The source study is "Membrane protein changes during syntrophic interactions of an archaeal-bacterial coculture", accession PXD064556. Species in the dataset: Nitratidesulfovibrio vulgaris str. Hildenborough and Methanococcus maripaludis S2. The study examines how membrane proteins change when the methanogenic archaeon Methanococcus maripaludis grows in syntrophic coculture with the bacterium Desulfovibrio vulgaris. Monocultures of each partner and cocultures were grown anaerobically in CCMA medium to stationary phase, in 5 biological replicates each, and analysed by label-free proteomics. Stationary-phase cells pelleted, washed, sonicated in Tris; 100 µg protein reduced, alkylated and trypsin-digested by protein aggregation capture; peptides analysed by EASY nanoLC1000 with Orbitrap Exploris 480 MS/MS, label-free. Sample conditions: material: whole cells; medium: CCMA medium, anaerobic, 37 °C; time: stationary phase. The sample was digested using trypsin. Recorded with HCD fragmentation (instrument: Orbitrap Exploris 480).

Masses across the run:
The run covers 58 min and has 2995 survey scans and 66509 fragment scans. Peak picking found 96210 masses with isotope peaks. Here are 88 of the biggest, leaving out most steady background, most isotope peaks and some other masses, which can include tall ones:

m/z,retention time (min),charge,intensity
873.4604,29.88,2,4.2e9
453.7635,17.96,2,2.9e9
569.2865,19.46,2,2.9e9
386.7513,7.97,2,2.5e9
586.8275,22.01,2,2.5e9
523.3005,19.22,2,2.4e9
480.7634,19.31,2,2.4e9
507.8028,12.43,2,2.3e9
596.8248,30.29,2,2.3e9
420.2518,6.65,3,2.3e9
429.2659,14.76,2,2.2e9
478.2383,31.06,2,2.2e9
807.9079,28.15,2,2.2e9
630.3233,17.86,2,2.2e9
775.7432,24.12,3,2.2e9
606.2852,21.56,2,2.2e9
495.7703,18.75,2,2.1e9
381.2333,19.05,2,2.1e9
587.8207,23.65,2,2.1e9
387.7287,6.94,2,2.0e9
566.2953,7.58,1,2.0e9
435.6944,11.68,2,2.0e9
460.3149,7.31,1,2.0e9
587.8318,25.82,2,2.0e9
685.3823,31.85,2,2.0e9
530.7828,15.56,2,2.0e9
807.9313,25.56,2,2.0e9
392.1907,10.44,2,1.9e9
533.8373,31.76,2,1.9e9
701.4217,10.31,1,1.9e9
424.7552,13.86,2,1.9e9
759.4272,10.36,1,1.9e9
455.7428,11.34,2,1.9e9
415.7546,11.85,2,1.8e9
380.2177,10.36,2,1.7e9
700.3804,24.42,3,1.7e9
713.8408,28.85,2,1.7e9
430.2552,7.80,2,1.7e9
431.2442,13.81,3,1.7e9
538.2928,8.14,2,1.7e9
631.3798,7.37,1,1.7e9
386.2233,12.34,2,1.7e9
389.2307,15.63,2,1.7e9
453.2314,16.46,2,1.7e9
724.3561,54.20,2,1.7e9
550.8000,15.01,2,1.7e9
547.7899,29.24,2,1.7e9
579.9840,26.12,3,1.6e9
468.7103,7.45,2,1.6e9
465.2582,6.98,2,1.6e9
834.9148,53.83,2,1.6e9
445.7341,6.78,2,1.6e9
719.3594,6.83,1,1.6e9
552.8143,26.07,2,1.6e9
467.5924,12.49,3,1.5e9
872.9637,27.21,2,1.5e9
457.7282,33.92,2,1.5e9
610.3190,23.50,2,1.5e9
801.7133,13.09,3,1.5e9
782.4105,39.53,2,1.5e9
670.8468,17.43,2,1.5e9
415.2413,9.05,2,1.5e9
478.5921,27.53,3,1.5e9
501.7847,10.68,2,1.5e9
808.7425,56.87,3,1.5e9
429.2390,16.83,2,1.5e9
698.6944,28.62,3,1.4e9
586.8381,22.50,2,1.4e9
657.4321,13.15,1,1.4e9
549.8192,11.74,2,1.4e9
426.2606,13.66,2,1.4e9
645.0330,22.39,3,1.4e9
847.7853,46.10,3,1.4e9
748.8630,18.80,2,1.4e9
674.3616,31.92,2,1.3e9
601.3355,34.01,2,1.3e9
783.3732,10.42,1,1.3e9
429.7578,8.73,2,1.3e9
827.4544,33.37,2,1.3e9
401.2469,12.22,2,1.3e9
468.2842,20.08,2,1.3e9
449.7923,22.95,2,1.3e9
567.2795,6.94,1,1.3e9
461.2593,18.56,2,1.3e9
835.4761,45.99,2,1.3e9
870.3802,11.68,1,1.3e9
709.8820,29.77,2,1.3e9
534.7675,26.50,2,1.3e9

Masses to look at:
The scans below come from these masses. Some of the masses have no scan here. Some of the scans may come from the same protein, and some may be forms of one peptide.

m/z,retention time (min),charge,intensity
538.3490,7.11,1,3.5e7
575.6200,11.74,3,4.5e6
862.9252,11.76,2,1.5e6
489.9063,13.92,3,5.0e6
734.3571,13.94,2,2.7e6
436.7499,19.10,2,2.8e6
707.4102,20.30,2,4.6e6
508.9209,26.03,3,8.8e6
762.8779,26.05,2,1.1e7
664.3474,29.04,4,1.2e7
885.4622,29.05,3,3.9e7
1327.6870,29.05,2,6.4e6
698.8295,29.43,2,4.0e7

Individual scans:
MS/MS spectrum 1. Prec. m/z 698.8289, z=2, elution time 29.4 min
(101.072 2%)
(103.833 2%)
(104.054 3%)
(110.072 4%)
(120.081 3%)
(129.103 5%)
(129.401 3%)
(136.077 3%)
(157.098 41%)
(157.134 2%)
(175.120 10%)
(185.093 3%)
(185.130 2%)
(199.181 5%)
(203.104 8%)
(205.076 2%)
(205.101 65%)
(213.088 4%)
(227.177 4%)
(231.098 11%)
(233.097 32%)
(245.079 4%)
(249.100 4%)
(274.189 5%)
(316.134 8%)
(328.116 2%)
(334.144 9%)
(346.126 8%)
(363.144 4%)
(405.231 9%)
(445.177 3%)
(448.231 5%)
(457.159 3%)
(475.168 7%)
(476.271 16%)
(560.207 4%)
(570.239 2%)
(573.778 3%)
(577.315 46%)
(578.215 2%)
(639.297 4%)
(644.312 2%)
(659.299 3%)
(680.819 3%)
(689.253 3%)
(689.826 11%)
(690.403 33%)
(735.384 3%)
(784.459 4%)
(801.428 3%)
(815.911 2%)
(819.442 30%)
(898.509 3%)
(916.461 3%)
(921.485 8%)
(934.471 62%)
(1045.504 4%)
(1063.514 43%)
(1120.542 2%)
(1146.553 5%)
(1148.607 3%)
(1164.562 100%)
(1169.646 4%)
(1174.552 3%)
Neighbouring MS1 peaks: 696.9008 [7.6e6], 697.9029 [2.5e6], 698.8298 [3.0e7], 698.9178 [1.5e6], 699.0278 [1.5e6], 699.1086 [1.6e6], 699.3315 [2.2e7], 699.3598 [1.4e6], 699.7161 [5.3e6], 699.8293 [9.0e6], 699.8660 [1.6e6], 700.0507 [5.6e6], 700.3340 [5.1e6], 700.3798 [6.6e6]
Proposed peptide: TMTEDEITAMVR
Confidence in the match: very strong
Source protein: Transcriptional regulator, putative (DVU_2527, Q728S6, Nitratidesulfovibrio vulgaris)
Explained peaks:
1164.56 → y10
205.10 → a2
934.47 → y8
577.32 → y5
1063.51 → y9
690.40 → y6
233.10 → b2
819.44 → y7
476.27 → y4
231.10 → TE internal
689.83 → precursor-H2O 2+
175.12 → y1
405.23 → y3
334.14 → b3
346.13 → TED internal
316.13 → b3-H2O
203.10 → TE-CO internal
475.17 → TEDE internal
1146.55 → y10-H2O
274.19 → y2
639.30 → y11-H2O 2+
1045.50 → y9-H2O
213.09 → TE-H2O internal
560.21 → b5-H2O
245.08 → ED internal
104.05 → Imm-M
445.18 → b4-H2O
573.78 → y10-H2O 2+
916.46 → y8-H2O
689.25 → b6-H2O
801.43 → y7-H2O
578.22 → b5
328.12 → TED-H2O internal

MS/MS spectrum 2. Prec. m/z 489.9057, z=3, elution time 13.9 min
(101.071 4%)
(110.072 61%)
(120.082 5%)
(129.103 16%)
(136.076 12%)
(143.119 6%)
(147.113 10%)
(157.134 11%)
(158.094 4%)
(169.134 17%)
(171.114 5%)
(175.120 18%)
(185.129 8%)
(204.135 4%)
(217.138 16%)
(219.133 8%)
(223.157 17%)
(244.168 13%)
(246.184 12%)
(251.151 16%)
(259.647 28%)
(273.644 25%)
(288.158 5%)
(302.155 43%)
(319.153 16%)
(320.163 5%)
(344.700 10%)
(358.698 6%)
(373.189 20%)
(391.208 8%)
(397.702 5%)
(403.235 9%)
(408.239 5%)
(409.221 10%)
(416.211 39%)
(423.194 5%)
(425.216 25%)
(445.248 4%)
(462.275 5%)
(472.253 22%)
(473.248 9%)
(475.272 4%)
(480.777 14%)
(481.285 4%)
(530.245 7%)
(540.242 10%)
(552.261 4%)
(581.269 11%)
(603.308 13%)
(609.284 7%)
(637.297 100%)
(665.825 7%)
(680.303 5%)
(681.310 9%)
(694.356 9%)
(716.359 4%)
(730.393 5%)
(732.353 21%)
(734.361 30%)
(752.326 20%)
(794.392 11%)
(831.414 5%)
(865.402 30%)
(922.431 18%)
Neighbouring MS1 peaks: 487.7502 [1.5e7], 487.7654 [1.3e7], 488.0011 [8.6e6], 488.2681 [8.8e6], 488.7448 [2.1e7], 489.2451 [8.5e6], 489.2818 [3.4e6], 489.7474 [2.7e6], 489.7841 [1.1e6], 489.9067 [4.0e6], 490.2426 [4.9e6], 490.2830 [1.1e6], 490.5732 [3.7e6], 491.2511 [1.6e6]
Proposed peptide: HLASHGLDPDSYR
Confidence in the match: very strong
Source protein: Transcriptional regulator, putative (DVU_2527, Q728S6, Nitratidesulfovibrio vulgaris)
Explained peaks:
637.30 → y5
110.07 → Imm-H
302.16 → b6 2+
416.21 → b8 2+
734.36 → precursor 2+
865.40 → y7
425.22 → y3
273.64 → b5 2+
752.33 → y6
922.43 → y8
175.12 → y1
223.16 → a2
319.15 → y5 2+
251.15 → b2
603.31 → b6
136.08 → Imm-Y
157.13 → LA-CO internal
540.24 → y4
409.22 → b4
391.21 → b4-H2O
185.13 → LA internal
530.25 → y9 2+
609.28 → y11 2+
665.83 → y12 2+
358.70 → b7 2+
143.12 → GL-CO internal
171.11 → GL internal
831.41 → b8
158.09 → y1-NH3

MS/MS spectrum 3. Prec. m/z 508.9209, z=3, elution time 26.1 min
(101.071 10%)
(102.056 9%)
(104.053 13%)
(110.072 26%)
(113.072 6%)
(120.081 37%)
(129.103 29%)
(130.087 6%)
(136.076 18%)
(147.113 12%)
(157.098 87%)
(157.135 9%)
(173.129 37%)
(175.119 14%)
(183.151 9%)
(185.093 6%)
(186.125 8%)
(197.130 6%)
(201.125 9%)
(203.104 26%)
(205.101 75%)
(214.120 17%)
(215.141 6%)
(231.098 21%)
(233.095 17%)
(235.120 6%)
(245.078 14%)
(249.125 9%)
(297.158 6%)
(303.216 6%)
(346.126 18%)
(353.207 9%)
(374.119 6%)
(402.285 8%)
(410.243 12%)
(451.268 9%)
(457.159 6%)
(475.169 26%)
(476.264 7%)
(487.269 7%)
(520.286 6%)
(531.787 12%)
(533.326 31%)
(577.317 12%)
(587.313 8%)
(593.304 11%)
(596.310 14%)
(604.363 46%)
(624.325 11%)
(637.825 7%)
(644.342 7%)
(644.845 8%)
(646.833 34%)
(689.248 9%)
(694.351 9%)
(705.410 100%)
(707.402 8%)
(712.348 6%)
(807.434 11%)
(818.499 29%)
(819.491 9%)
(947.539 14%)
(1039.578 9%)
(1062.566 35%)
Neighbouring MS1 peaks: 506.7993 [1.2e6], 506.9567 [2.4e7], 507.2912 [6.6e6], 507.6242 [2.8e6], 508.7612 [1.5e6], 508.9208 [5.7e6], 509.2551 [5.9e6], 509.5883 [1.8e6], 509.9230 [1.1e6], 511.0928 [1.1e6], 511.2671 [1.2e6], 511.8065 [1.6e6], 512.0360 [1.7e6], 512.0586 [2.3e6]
Relative to scan 1, this peptide measures about 128.10 Da heavier. Recurring here: scan 1's b2. Shifted by that mass: that scan's y1 to 303.22 (y2 here), y2 to 402.29 (y3 here), y3 to 533.33 (y4 here), y4 to 604.36 (y5 here), y5 to 705.41 (y6 here).
Proposed peptide: TMTEDEITAMVRK
Confidence in the match: very strong
Source protein: Transcriptional regulator, putative (DVU_2527, Q728S6, Nitratidesulfovibrio vulgaris)
Explained peaks:
705.41 → y6
205.10 → a2
604.36 → y5
1062.57 → y9
646.83 → y11 2+
533.33 → y4
129.10 → y1-H2O
818.50 → y7
203.10 → TE-CO internal
475.17 → TEDE internal
231.10 → TE internal
346.13 → TED internal
233.10 → b2
947.54 → y8
596.31 → y10 2+
245.08 → ED internal
104.05 → Imm-M
531.79 → y9 2+
147.11 → y1
102.06 → Imm-E
689.25 → b6-H2O
353.21 → y6 2+
402.29 → y3
637.83 → y11-H2O 2+
130.09 → y1-NH3
303.22 → y2
197.13 → IT-H2O internal
215.14 → IT internal
374.12 → EDE internal
712.35 → y12 2+

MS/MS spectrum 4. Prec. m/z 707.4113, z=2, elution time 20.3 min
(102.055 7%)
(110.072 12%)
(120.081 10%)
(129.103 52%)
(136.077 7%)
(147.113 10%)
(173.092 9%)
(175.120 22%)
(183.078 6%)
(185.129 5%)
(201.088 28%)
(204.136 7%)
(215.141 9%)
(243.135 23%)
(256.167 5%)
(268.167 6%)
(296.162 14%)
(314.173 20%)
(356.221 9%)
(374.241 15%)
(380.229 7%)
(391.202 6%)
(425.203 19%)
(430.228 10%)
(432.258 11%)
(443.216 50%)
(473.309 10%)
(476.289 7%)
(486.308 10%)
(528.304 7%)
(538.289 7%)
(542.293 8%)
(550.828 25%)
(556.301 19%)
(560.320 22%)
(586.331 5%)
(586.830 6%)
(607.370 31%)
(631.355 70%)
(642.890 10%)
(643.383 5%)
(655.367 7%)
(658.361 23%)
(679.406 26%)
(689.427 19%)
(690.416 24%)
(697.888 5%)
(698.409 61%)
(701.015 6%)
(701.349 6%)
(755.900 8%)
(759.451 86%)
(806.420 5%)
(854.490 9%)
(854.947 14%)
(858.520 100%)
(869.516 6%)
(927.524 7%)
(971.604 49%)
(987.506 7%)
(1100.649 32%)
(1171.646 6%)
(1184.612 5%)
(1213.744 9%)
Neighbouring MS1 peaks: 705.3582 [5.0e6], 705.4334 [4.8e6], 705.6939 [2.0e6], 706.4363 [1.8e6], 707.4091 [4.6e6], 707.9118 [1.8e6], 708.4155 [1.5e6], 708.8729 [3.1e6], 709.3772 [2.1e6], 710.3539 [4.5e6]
Proposed peptide: EALEIVKAQASVR
Confidence in the match: very strong
Source protein: Transcriptional regulator, putative (DVU_2527, Q728S6, Nitratidesulfovibrio vulgaris)
Explained peaks:
858.52 → y8
759.45 → y7
631.36 → y6
698.41 → precursor-H2O 2+
443.22 → b4
971.60 → y9
1100.65 → y10
607.37 → y11 2+
201.09 → b2
550.83 → y10 2+
243.14 → LE internal
175.12 → y1
560.32 → y5
314.17 → b3
425.20 → b4-H2O
556.30 → b5
296.16 → b3-H2O
432.26 → y4
642.89 → y12 2+
486.31 → y9 2+
356.22 → LEI internal
215.14 → LE-CO internal
173.09 → a2
380.23 → y7 2+
102.06 → a1
528.30 → a5
538.29 → b5-H2O
655.37 → b6
183.08 → b2-H2O
185.13 → AL internal

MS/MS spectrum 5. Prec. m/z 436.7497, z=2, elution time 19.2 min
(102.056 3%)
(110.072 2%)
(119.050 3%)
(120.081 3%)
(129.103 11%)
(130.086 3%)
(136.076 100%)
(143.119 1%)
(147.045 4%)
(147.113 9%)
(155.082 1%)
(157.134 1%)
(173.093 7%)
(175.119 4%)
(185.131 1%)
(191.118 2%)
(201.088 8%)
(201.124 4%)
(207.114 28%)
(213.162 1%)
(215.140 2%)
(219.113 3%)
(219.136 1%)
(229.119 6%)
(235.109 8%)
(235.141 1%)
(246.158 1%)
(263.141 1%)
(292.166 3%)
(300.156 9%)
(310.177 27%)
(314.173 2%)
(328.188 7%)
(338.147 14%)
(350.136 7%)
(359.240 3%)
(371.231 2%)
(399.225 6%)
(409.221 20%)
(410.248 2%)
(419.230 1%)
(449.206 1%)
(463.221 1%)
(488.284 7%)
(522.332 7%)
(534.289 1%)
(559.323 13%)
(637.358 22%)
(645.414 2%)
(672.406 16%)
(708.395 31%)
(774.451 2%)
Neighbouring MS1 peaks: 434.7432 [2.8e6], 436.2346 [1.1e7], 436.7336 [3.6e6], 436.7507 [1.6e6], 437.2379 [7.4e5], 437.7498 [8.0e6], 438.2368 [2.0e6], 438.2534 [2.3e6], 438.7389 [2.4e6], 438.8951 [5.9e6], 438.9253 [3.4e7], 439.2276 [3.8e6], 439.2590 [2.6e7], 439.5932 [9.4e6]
Proposed peptide: AELAELAR
Confidence in the match: very strong
Source protein: 4-hydroxy-tetrahydrodipicolinate reductase (dapB, Q72BM6, Nitratidesulfovibrio vulgaris)
Explained peaks:
672.41 → y6
559.32 → y5
201.09 → b2
173.09 → a2
488.28 → y4
175.12 → y1
359.24 → y3
102.06 → Imm-E
314.17 → b3
246.16 → y2
Probable co-eluting peptide: YADLVYK [z=2] - y1 147.11, b2 235.11, y2 310.18, b3 350.14, b4 463.22, y4 522.33, y5 637.36, y6 708.40

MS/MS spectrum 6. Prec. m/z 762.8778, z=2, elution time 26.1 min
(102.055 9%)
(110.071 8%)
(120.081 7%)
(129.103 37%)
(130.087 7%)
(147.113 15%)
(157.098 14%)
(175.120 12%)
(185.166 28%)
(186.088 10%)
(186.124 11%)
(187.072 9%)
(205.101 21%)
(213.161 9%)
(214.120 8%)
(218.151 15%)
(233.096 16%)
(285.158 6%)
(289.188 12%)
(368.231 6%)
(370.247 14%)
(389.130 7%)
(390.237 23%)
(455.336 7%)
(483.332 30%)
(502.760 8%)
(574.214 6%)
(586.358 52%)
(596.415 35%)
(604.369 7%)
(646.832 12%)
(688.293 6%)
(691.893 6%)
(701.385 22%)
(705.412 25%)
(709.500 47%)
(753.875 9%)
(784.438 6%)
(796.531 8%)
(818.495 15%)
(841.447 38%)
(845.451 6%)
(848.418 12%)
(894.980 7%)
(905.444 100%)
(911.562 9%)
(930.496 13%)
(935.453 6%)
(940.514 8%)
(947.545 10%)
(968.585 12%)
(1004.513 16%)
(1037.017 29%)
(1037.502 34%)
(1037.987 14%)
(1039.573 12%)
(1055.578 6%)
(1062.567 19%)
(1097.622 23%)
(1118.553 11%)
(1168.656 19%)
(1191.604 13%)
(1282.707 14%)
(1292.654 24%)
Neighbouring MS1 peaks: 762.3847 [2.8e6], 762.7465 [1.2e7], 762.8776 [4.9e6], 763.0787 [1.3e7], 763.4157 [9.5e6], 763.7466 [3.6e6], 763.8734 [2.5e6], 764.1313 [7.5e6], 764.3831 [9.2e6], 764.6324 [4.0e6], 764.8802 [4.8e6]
Same neutral mass as scan 3, at another charge and at about the same time. Shared peaks include that scan's b2, y1, y5, y6, y7, y8, y9 and y11 2+.
Proposed peptide: TMTEDEITAMVRK
Confidence in the match: very strong
Source protein: Transcriptional regulator, putative (DVU_2527, Q728S6, Nitratidesulfovibrio vulgaris)
Explained peaks:
129.10 → y1-H2O
705.41 → y6
1292.65 → y11
205.10 → a2
1062.57 → y9
233.10 → b2
147.11 → y1
818.50 → y7
1191.60 → y10
646.83 → y11 2+
947.55 → y8
102.06 → Imm-E
753.88 → precursor-H2O 2+
130.09 → y1-NH3
604.37 → y5
Probable co-eluting peptide: KAAVILISDGEANVGM[+15.9949]DPVTAAK [z=3] - y2 218.15, y3 289.19, b4 370.25, y4 390.24, b5 483.33, y6 586.36, b6 596.42, y7 701.39, b7 709.50, b8 796.53, y8 848.42, y9 905.44, b9 911.56, b10 968.59, y10 1004.51, b11 1097.62, y11 1118.55, b12 1168.66, b13 1282.71

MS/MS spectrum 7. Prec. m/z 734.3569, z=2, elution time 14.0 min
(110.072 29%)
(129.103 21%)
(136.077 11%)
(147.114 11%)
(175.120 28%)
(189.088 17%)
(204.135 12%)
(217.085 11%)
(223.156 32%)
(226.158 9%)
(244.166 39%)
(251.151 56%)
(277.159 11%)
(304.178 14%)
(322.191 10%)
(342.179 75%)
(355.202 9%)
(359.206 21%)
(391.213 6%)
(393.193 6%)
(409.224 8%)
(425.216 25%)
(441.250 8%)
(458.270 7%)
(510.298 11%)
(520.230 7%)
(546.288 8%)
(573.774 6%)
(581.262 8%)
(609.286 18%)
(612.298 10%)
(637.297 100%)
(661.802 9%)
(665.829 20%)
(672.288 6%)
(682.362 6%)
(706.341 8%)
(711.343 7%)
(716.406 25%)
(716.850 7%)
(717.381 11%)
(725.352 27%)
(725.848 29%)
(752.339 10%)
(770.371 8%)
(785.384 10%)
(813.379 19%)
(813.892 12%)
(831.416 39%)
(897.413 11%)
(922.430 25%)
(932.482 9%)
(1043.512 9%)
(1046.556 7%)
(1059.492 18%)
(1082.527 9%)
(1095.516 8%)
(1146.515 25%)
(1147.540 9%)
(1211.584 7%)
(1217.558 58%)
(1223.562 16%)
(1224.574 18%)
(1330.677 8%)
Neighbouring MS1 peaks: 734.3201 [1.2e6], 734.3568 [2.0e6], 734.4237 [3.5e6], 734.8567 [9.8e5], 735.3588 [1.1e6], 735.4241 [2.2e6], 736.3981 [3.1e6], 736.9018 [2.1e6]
The same neutral mass as scan 2, at another charge and at about the same time. Shared peaks include scan 2's b8, y1, y3, y5, y6, y8, y11 2+ and y12 2+.
Proposed peptide: HLASHGLDPDSYR
Confidence in the match: very strong
Source protein: Transcriptional regulator, putative (DVU_2527, Q728S6, Nitratidesulfovibrio vulgaris)
Explained peaks:
637.30 → y5
1217.56 → y11
251.15 → b2
831.42 → b8
223.16 → a2
110.07 → Imm-H
725.85 → precursor-NH3 2+
175.12 → y1
725.35 → precursor-H2O 2+
922.43 → y8
425.22 → y3
1146.52 → y10
665.83 → y12 2+
609.29 → y11 2+
1059.49 → y9
304.18 → b3-H2O
136.08 → Imm-Y
752.34 → y6
322.19 → b3
1043.51 → b10
546.29 → b5
409.22 → b4
391.21 → b4-H2O
573.77 → y10 2+

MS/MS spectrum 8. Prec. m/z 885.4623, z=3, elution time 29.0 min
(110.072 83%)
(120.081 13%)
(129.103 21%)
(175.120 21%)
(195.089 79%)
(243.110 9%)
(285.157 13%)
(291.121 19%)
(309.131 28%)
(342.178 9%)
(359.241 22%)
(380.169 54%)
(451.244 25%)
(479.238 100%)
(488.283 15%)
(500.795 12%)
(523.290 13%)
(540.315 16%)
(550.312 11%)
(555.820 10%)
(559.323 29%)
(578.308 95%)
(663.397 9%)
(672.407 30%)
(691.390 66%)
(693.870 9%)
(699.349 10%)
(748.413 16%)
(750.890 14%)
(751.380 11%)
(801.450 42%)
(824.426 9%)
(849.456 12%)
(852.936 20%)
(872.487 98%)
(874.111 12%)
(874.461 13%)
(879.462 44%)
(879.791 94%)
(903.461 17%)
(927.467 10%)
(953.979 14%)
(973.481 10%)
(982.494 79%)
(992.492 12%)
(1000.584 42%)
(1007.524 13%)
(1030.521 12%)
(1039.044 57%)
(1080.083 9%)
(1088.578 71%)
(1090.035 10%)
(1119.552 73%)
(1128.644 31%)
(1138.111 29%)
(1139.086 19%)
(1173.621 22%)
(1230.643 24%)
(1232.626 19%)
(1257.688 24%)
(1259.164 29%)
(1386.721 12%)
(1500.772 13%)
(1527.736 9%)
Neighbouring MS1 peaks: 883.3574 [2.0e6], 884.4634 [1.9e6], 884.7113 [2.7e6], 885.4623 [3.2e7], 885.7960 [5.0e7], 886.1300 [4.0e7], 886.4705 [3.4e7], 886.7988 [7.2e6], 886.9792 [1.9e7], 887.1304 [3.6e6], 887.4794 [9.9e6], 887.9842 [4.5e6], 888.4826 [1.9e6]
Compared with scan 5, the neutral mass is about 1781.88 Da heavier. Recurring here: that scan's y1, y3, y4, y5 and y6.
Proposed peptide: HGNAVVIGTTGFNEEQKAELAELAR
Confidence in the match: very strong
Source protein: 4-hydroxy-tetrahydrodipicolinate reductase (dapB, Q72BM6, Nitratidesulfovibrio vulgaris)
Explained peaks:
479.24 → b5
872.49 → y8
578.31 → b6
879.79 → precursor-NH3 3+
110.07 → Imm-H
195.09 → b2
982.49 → y18 2+
1088.58 → y20 2+
691.39 → b7
1039.04 → y19 2+
380.17 → b4
879.46 → precursor-H2O 3+
801.45 → y7
1000.58 → y9
1128.64 → y10
672.41 → y6
1138.11 → y21 2+
1259.16 → y24 2+
559.32 → y5
309.13 → b3
451.24 → a5
1230.64 → y23 2+
1257.69 → y11
359.24 → y3
1173.62 → y22 2+
175.12 → y1
852.94 → y15 2+
291.12 → b3-H2O
903.46 → y16 2+
748.41 → b8
488.28 → y4
953.98 → y17 2+
750.89 → y13 2+
120.08 → Imm-F
285.16 → NAV internal
1007.52 → b11
1500.77 → y13
1030.52 → y19-NH3 2+
1386.72 → y12
500.80 → y9 2+
849.46 → b9
550.31 → a6
555.82 → y10-H2O 2+
927.47 → b18 2+
699.35 → b14 2+
973.48 → y18-H2O 2+
243.11 → GNA internal
693.87 → y12 2+
663.40 → a7
342.18 → GNAV internal
824.43 → y14 2+

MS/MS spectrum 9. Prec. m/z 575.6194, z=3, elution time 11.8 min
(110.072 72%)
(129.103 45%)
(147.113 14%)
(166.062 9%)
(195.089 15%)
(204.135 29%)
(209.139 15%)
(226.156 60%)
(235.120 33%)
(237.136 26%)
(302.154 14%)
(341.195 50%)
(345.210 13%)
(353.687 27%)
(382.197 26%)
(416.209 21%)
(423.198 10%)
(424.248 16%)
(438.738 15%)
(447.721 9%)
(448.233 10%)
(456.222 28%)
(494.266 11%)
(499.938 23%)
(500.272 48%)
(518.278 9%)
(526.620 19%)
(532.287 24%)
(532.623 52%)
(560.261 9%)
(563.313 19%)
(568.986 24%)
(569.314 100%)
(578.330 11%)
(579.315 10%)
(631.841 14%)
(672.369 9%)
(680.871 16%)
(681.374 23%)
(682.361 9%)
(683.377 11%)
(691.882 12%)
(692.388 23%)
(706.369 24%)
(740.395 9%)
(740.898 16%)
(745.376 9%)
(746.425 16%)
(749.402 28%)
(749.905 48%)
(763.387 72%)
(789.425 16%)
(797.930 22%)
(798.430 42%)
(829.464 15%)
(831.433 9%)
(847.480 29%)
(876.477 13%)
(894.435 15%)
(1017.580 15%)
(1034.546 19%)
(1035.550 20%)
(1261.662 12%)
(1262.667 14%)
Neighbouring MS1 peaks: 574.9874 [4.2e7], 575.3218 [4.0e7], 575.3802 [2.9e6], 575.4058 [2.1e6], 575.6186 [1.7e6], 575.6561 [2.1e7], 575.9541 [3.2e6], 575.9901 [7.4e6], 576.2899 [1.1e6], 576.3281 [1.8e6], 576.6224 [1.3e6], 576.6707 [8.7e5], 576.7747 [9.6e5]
Against scan 2, the neutral mass is about 257.14 Da heavier. Shared peaks include that scan's b6 2+ and b8 2+. Shifted by that mass, divided by the ion's charge: scan 2's y3 to 682.36 (y5 here), y5 to 894.44 (y7 here), y5 2+ to 447.72 (y7 2+ here).
Proposed peptide: HLASHGLDPDSYREK
Confidence in the match: strong
Source protein: Transcriptional regulator, putative (DVU_2527, Q728S6, Nitratidesulfovibrio vulgaris)
Explained peaks:
110.07 → Imm-H
129.10 → y1-H2O
416.21 → b8 2+
894.44 → y7
147.11 → y1
302.15 → b6 2+
447.72 → y7 2+
682.36 → y5
Probable co-eluting peptide: KPHVNIGTIGHIDHGK [z=3] - y2 204.14, b2 226.16, y3 341.20, y4 456.22, y6 706.37, y7 763.39, b8 847.48, y8 876.48, y10 1034.55, y12 1261.66

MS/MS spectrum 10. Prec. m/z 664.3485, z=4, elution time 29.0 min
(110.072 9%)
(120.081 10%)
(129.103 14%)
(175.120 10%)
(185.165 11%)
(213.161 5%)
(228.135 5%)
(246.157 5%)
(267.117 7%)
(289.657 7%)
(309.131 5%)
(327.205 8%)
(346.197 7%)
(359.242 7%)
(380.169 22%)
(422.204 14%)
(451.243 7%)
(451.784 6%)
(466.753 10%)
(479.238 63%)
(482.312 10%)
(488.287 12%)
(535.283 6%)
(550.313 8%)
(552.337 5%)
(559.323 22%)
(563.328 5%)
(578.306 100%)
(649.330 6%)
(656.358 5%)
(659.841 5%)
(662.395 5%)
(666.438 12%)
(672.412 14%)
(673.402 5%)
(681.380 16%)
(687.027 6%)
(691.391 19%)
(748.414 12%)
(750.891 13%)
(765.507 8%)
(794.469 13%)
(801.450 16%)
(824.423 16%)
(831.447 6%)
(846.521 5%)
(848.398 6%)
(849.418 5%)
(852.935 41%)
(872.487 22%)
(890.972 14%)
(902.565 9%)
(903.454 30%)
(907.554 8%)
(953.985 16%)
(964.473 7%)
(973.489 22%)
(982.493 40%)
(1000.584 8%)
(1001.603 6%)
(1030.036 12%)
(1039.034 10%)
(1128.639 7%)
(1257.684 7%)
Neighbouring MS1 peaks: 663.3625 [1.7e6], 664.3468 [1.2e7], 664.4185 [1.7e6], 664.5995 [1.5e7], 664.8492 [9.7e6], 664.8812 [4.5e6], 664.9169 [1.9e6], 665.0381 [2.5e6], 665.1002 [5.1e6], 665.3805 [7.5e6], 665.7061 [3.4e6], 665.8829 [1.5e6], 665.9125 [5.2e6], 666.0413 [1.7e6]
Same neutral mass as scan 8, at another charge and at about the same time. Shared peaks include scan 8's y11, y13 2+, y14 2+, y15 2+, y16 2+, y17 2+, y18 2+ and y19 2+.
Proposed peptide: HGNAVVIGTTGFNEEQKAELAELAR
Confidence in the match: very strong
Source protein: 4-hydroxy-tetrahydrodipicolinate reductase (dapB, Q72BM6, Nitratidesulfovibrio vulgaris)
Explained peaks:
578.31 → b6
479.24 → b5
852.94 → y15 2+
982.49 → y18 2+
903.45 → y16 2+
380.17 → b4
973.49 → y18-H2O 2+
872.49 → y8
559.32 → y5
691.39 → b7
801.45 → y7
953.99 → y17 2+
824.42 → y14 2+
672.41 → y6
750.89 → y13 2+
748.41 → b8
1030.04 → y19-H2O 2+
488.29 → y4
185.17 → VI-CO internal
466.75 → b10-H2O 2+
1039.03 → y19 2+
120.08 → Imm-F
175.12 → y1
110.07 → Imm-H
550.31 → a6
1000.58 → y9
359.24 → y3
451.24 → a5
289.66 → b6 2+
1128.64 → y10
346.20 → b7 2+
1257.68 → y11
831.45 → b9-H2O
659.84 → precursor-H2O 4+
246.16 → y2
213.16 → VI internal
309.13 → b3

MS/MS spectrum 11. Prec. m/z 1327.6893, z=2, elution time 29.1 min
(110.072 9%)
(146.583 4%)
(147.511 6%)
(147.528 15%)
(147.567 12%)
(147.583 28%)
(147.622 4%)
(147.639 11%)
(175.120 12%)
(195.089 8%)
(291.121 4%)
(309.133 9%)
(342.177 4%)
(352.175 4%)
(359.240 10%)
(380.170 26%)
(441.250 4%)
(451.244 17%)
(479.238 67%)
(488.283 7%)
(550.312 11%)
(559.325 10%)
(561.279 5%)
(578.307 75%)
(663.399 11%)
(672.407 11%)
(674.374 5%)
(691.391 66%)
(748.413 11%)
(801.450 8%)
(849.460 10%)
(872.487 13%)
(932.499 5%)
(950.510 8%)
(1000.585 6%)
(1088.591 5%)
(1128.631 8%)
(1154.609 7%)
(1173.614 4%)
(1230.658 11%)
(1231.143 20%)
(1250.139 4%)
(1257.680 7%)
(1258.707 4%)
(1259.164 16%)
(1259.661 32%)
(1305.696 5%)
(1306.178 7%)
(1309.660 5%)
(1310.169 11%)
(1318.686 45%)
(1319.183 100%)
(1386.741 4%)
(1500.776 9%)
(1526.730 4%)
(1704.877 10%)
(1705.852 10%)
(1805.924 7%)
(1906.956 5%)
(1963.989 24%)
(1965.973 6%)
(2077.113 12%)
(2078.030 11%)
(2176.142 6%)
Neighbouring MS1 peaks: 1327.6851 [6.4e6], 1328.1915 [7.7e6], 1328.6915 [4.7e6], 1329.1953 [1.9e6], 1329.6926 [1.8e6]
The same neutral mass as scan 10, at another charge and at about the same time. Recurring here: scan 10's y4, y5, y6, y7, y8, y9, y10 and y11.
Proposed peptide: HGNAVVIGTTGFNEEQKAELAELAR
Confidence in the match: very strong
Source protein: 4-hydroxy-tetrahydrodipicolinate reductase (dapB, Q72BM6, Nitratidesulfovibrio vulgaris)
Explained peaks:
1319.18 → precursor-NH3 2+
578.31 → b6
479.24 → b5
691.39 → b7
1318.69 → precursor-H2O 2+
1259.66 → y24 2+ 13C
380.17 → b4
1963.99 → y18
451.24 → a5
1259.16 → y24 2+
872.49 → y8
175.12 → y1
2078.03 → b20-H2O
663.40 → a7
748.41 → b8
1230.66 → y23 2+
550.31 → a6
672.41 → y6
849.46 → b9
559.33 → y5
1704.88 → y15
359.24 → y3
1500.78 → y13
110.07 → Imm-H
309.13 → b3
1128.63 → y10
950.51 → b10
801.45 → y7
195.09 → b2
1805.92 → y16
1257.68 → y11
1154.61 → b12
488.28 → y4
1000.59 → y9
2176.14 → y20
674.37 → b7-NH3
1906.96 → y17
932.50 → b10-H2O
561.28 → b6-NH3
291.12 → b3-H2O
1173.61 → y22 2+
1386.74 → y12
352.18 → a4
1250.14 → y24-H2O 2+
1526.73 → b15
342.18 → GNAV internal

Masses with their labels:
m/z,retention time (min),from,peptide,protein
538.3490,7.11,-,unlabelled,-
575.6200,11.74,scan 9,HLASHGLDPDSYREK,"Transcriptional regulator, putative (Q728S6)"
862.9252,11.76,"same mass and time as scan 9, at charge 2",HLASHGLDPDSYREK,"Transcriptional regulator, putative (Q728S6)"
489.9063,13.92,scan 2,HLASHGLDPDSYR,"Transcriptional regulator, putative (Q728S6)"
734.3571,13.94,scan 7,HLASHGLDPDSYR,"Transcriptional regulator, putative (Q728S6)"
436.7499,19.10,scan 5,AELAELAR,dapB
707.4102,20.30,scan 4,EALEIVKAQASVR,"Transcriptional regulator, putative (Q728S6)"
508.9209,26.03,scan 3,TMTEDEITAMVRK,"Transcriptional regulator, putative (Q728S6)"
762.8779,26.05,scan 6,TMTEDEITAMVRK,"Transcriptional regulator, putative (Q728S6)"
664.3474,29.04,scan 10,HGNAVVIGTTGFNEEQKAELAELAR,dapB
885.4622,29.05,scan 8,HGNAVVIGTTGFNEEQKAELAELAR,dapB
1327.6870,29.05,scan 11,HGNAVVIGTTGFNEEQKAELAELAR,dapB
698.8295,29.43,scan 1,TMTEDEITAMVR,"Transcriptional regulator, putative (Q728S6)"

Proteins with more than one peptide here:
- Scans 1, 2, 3, 4, 6, 7 and 9: 5 peptides of Transcriptional regulator, putative (DVU_2527, Q728S6, Nitratidesulfovibrio vulgaris). These scans cover residues 7-32 and 83-97 of its 132 residues.
- Scans 5, 8, 10 and 11: 2 peptides of 4-hydroxy-tetrahydrodipicolinate reductase (dapB, Q72BM6, Nitratidesulfovibrio vulgaris). These scans cover residues 85-109 of its 259 residues.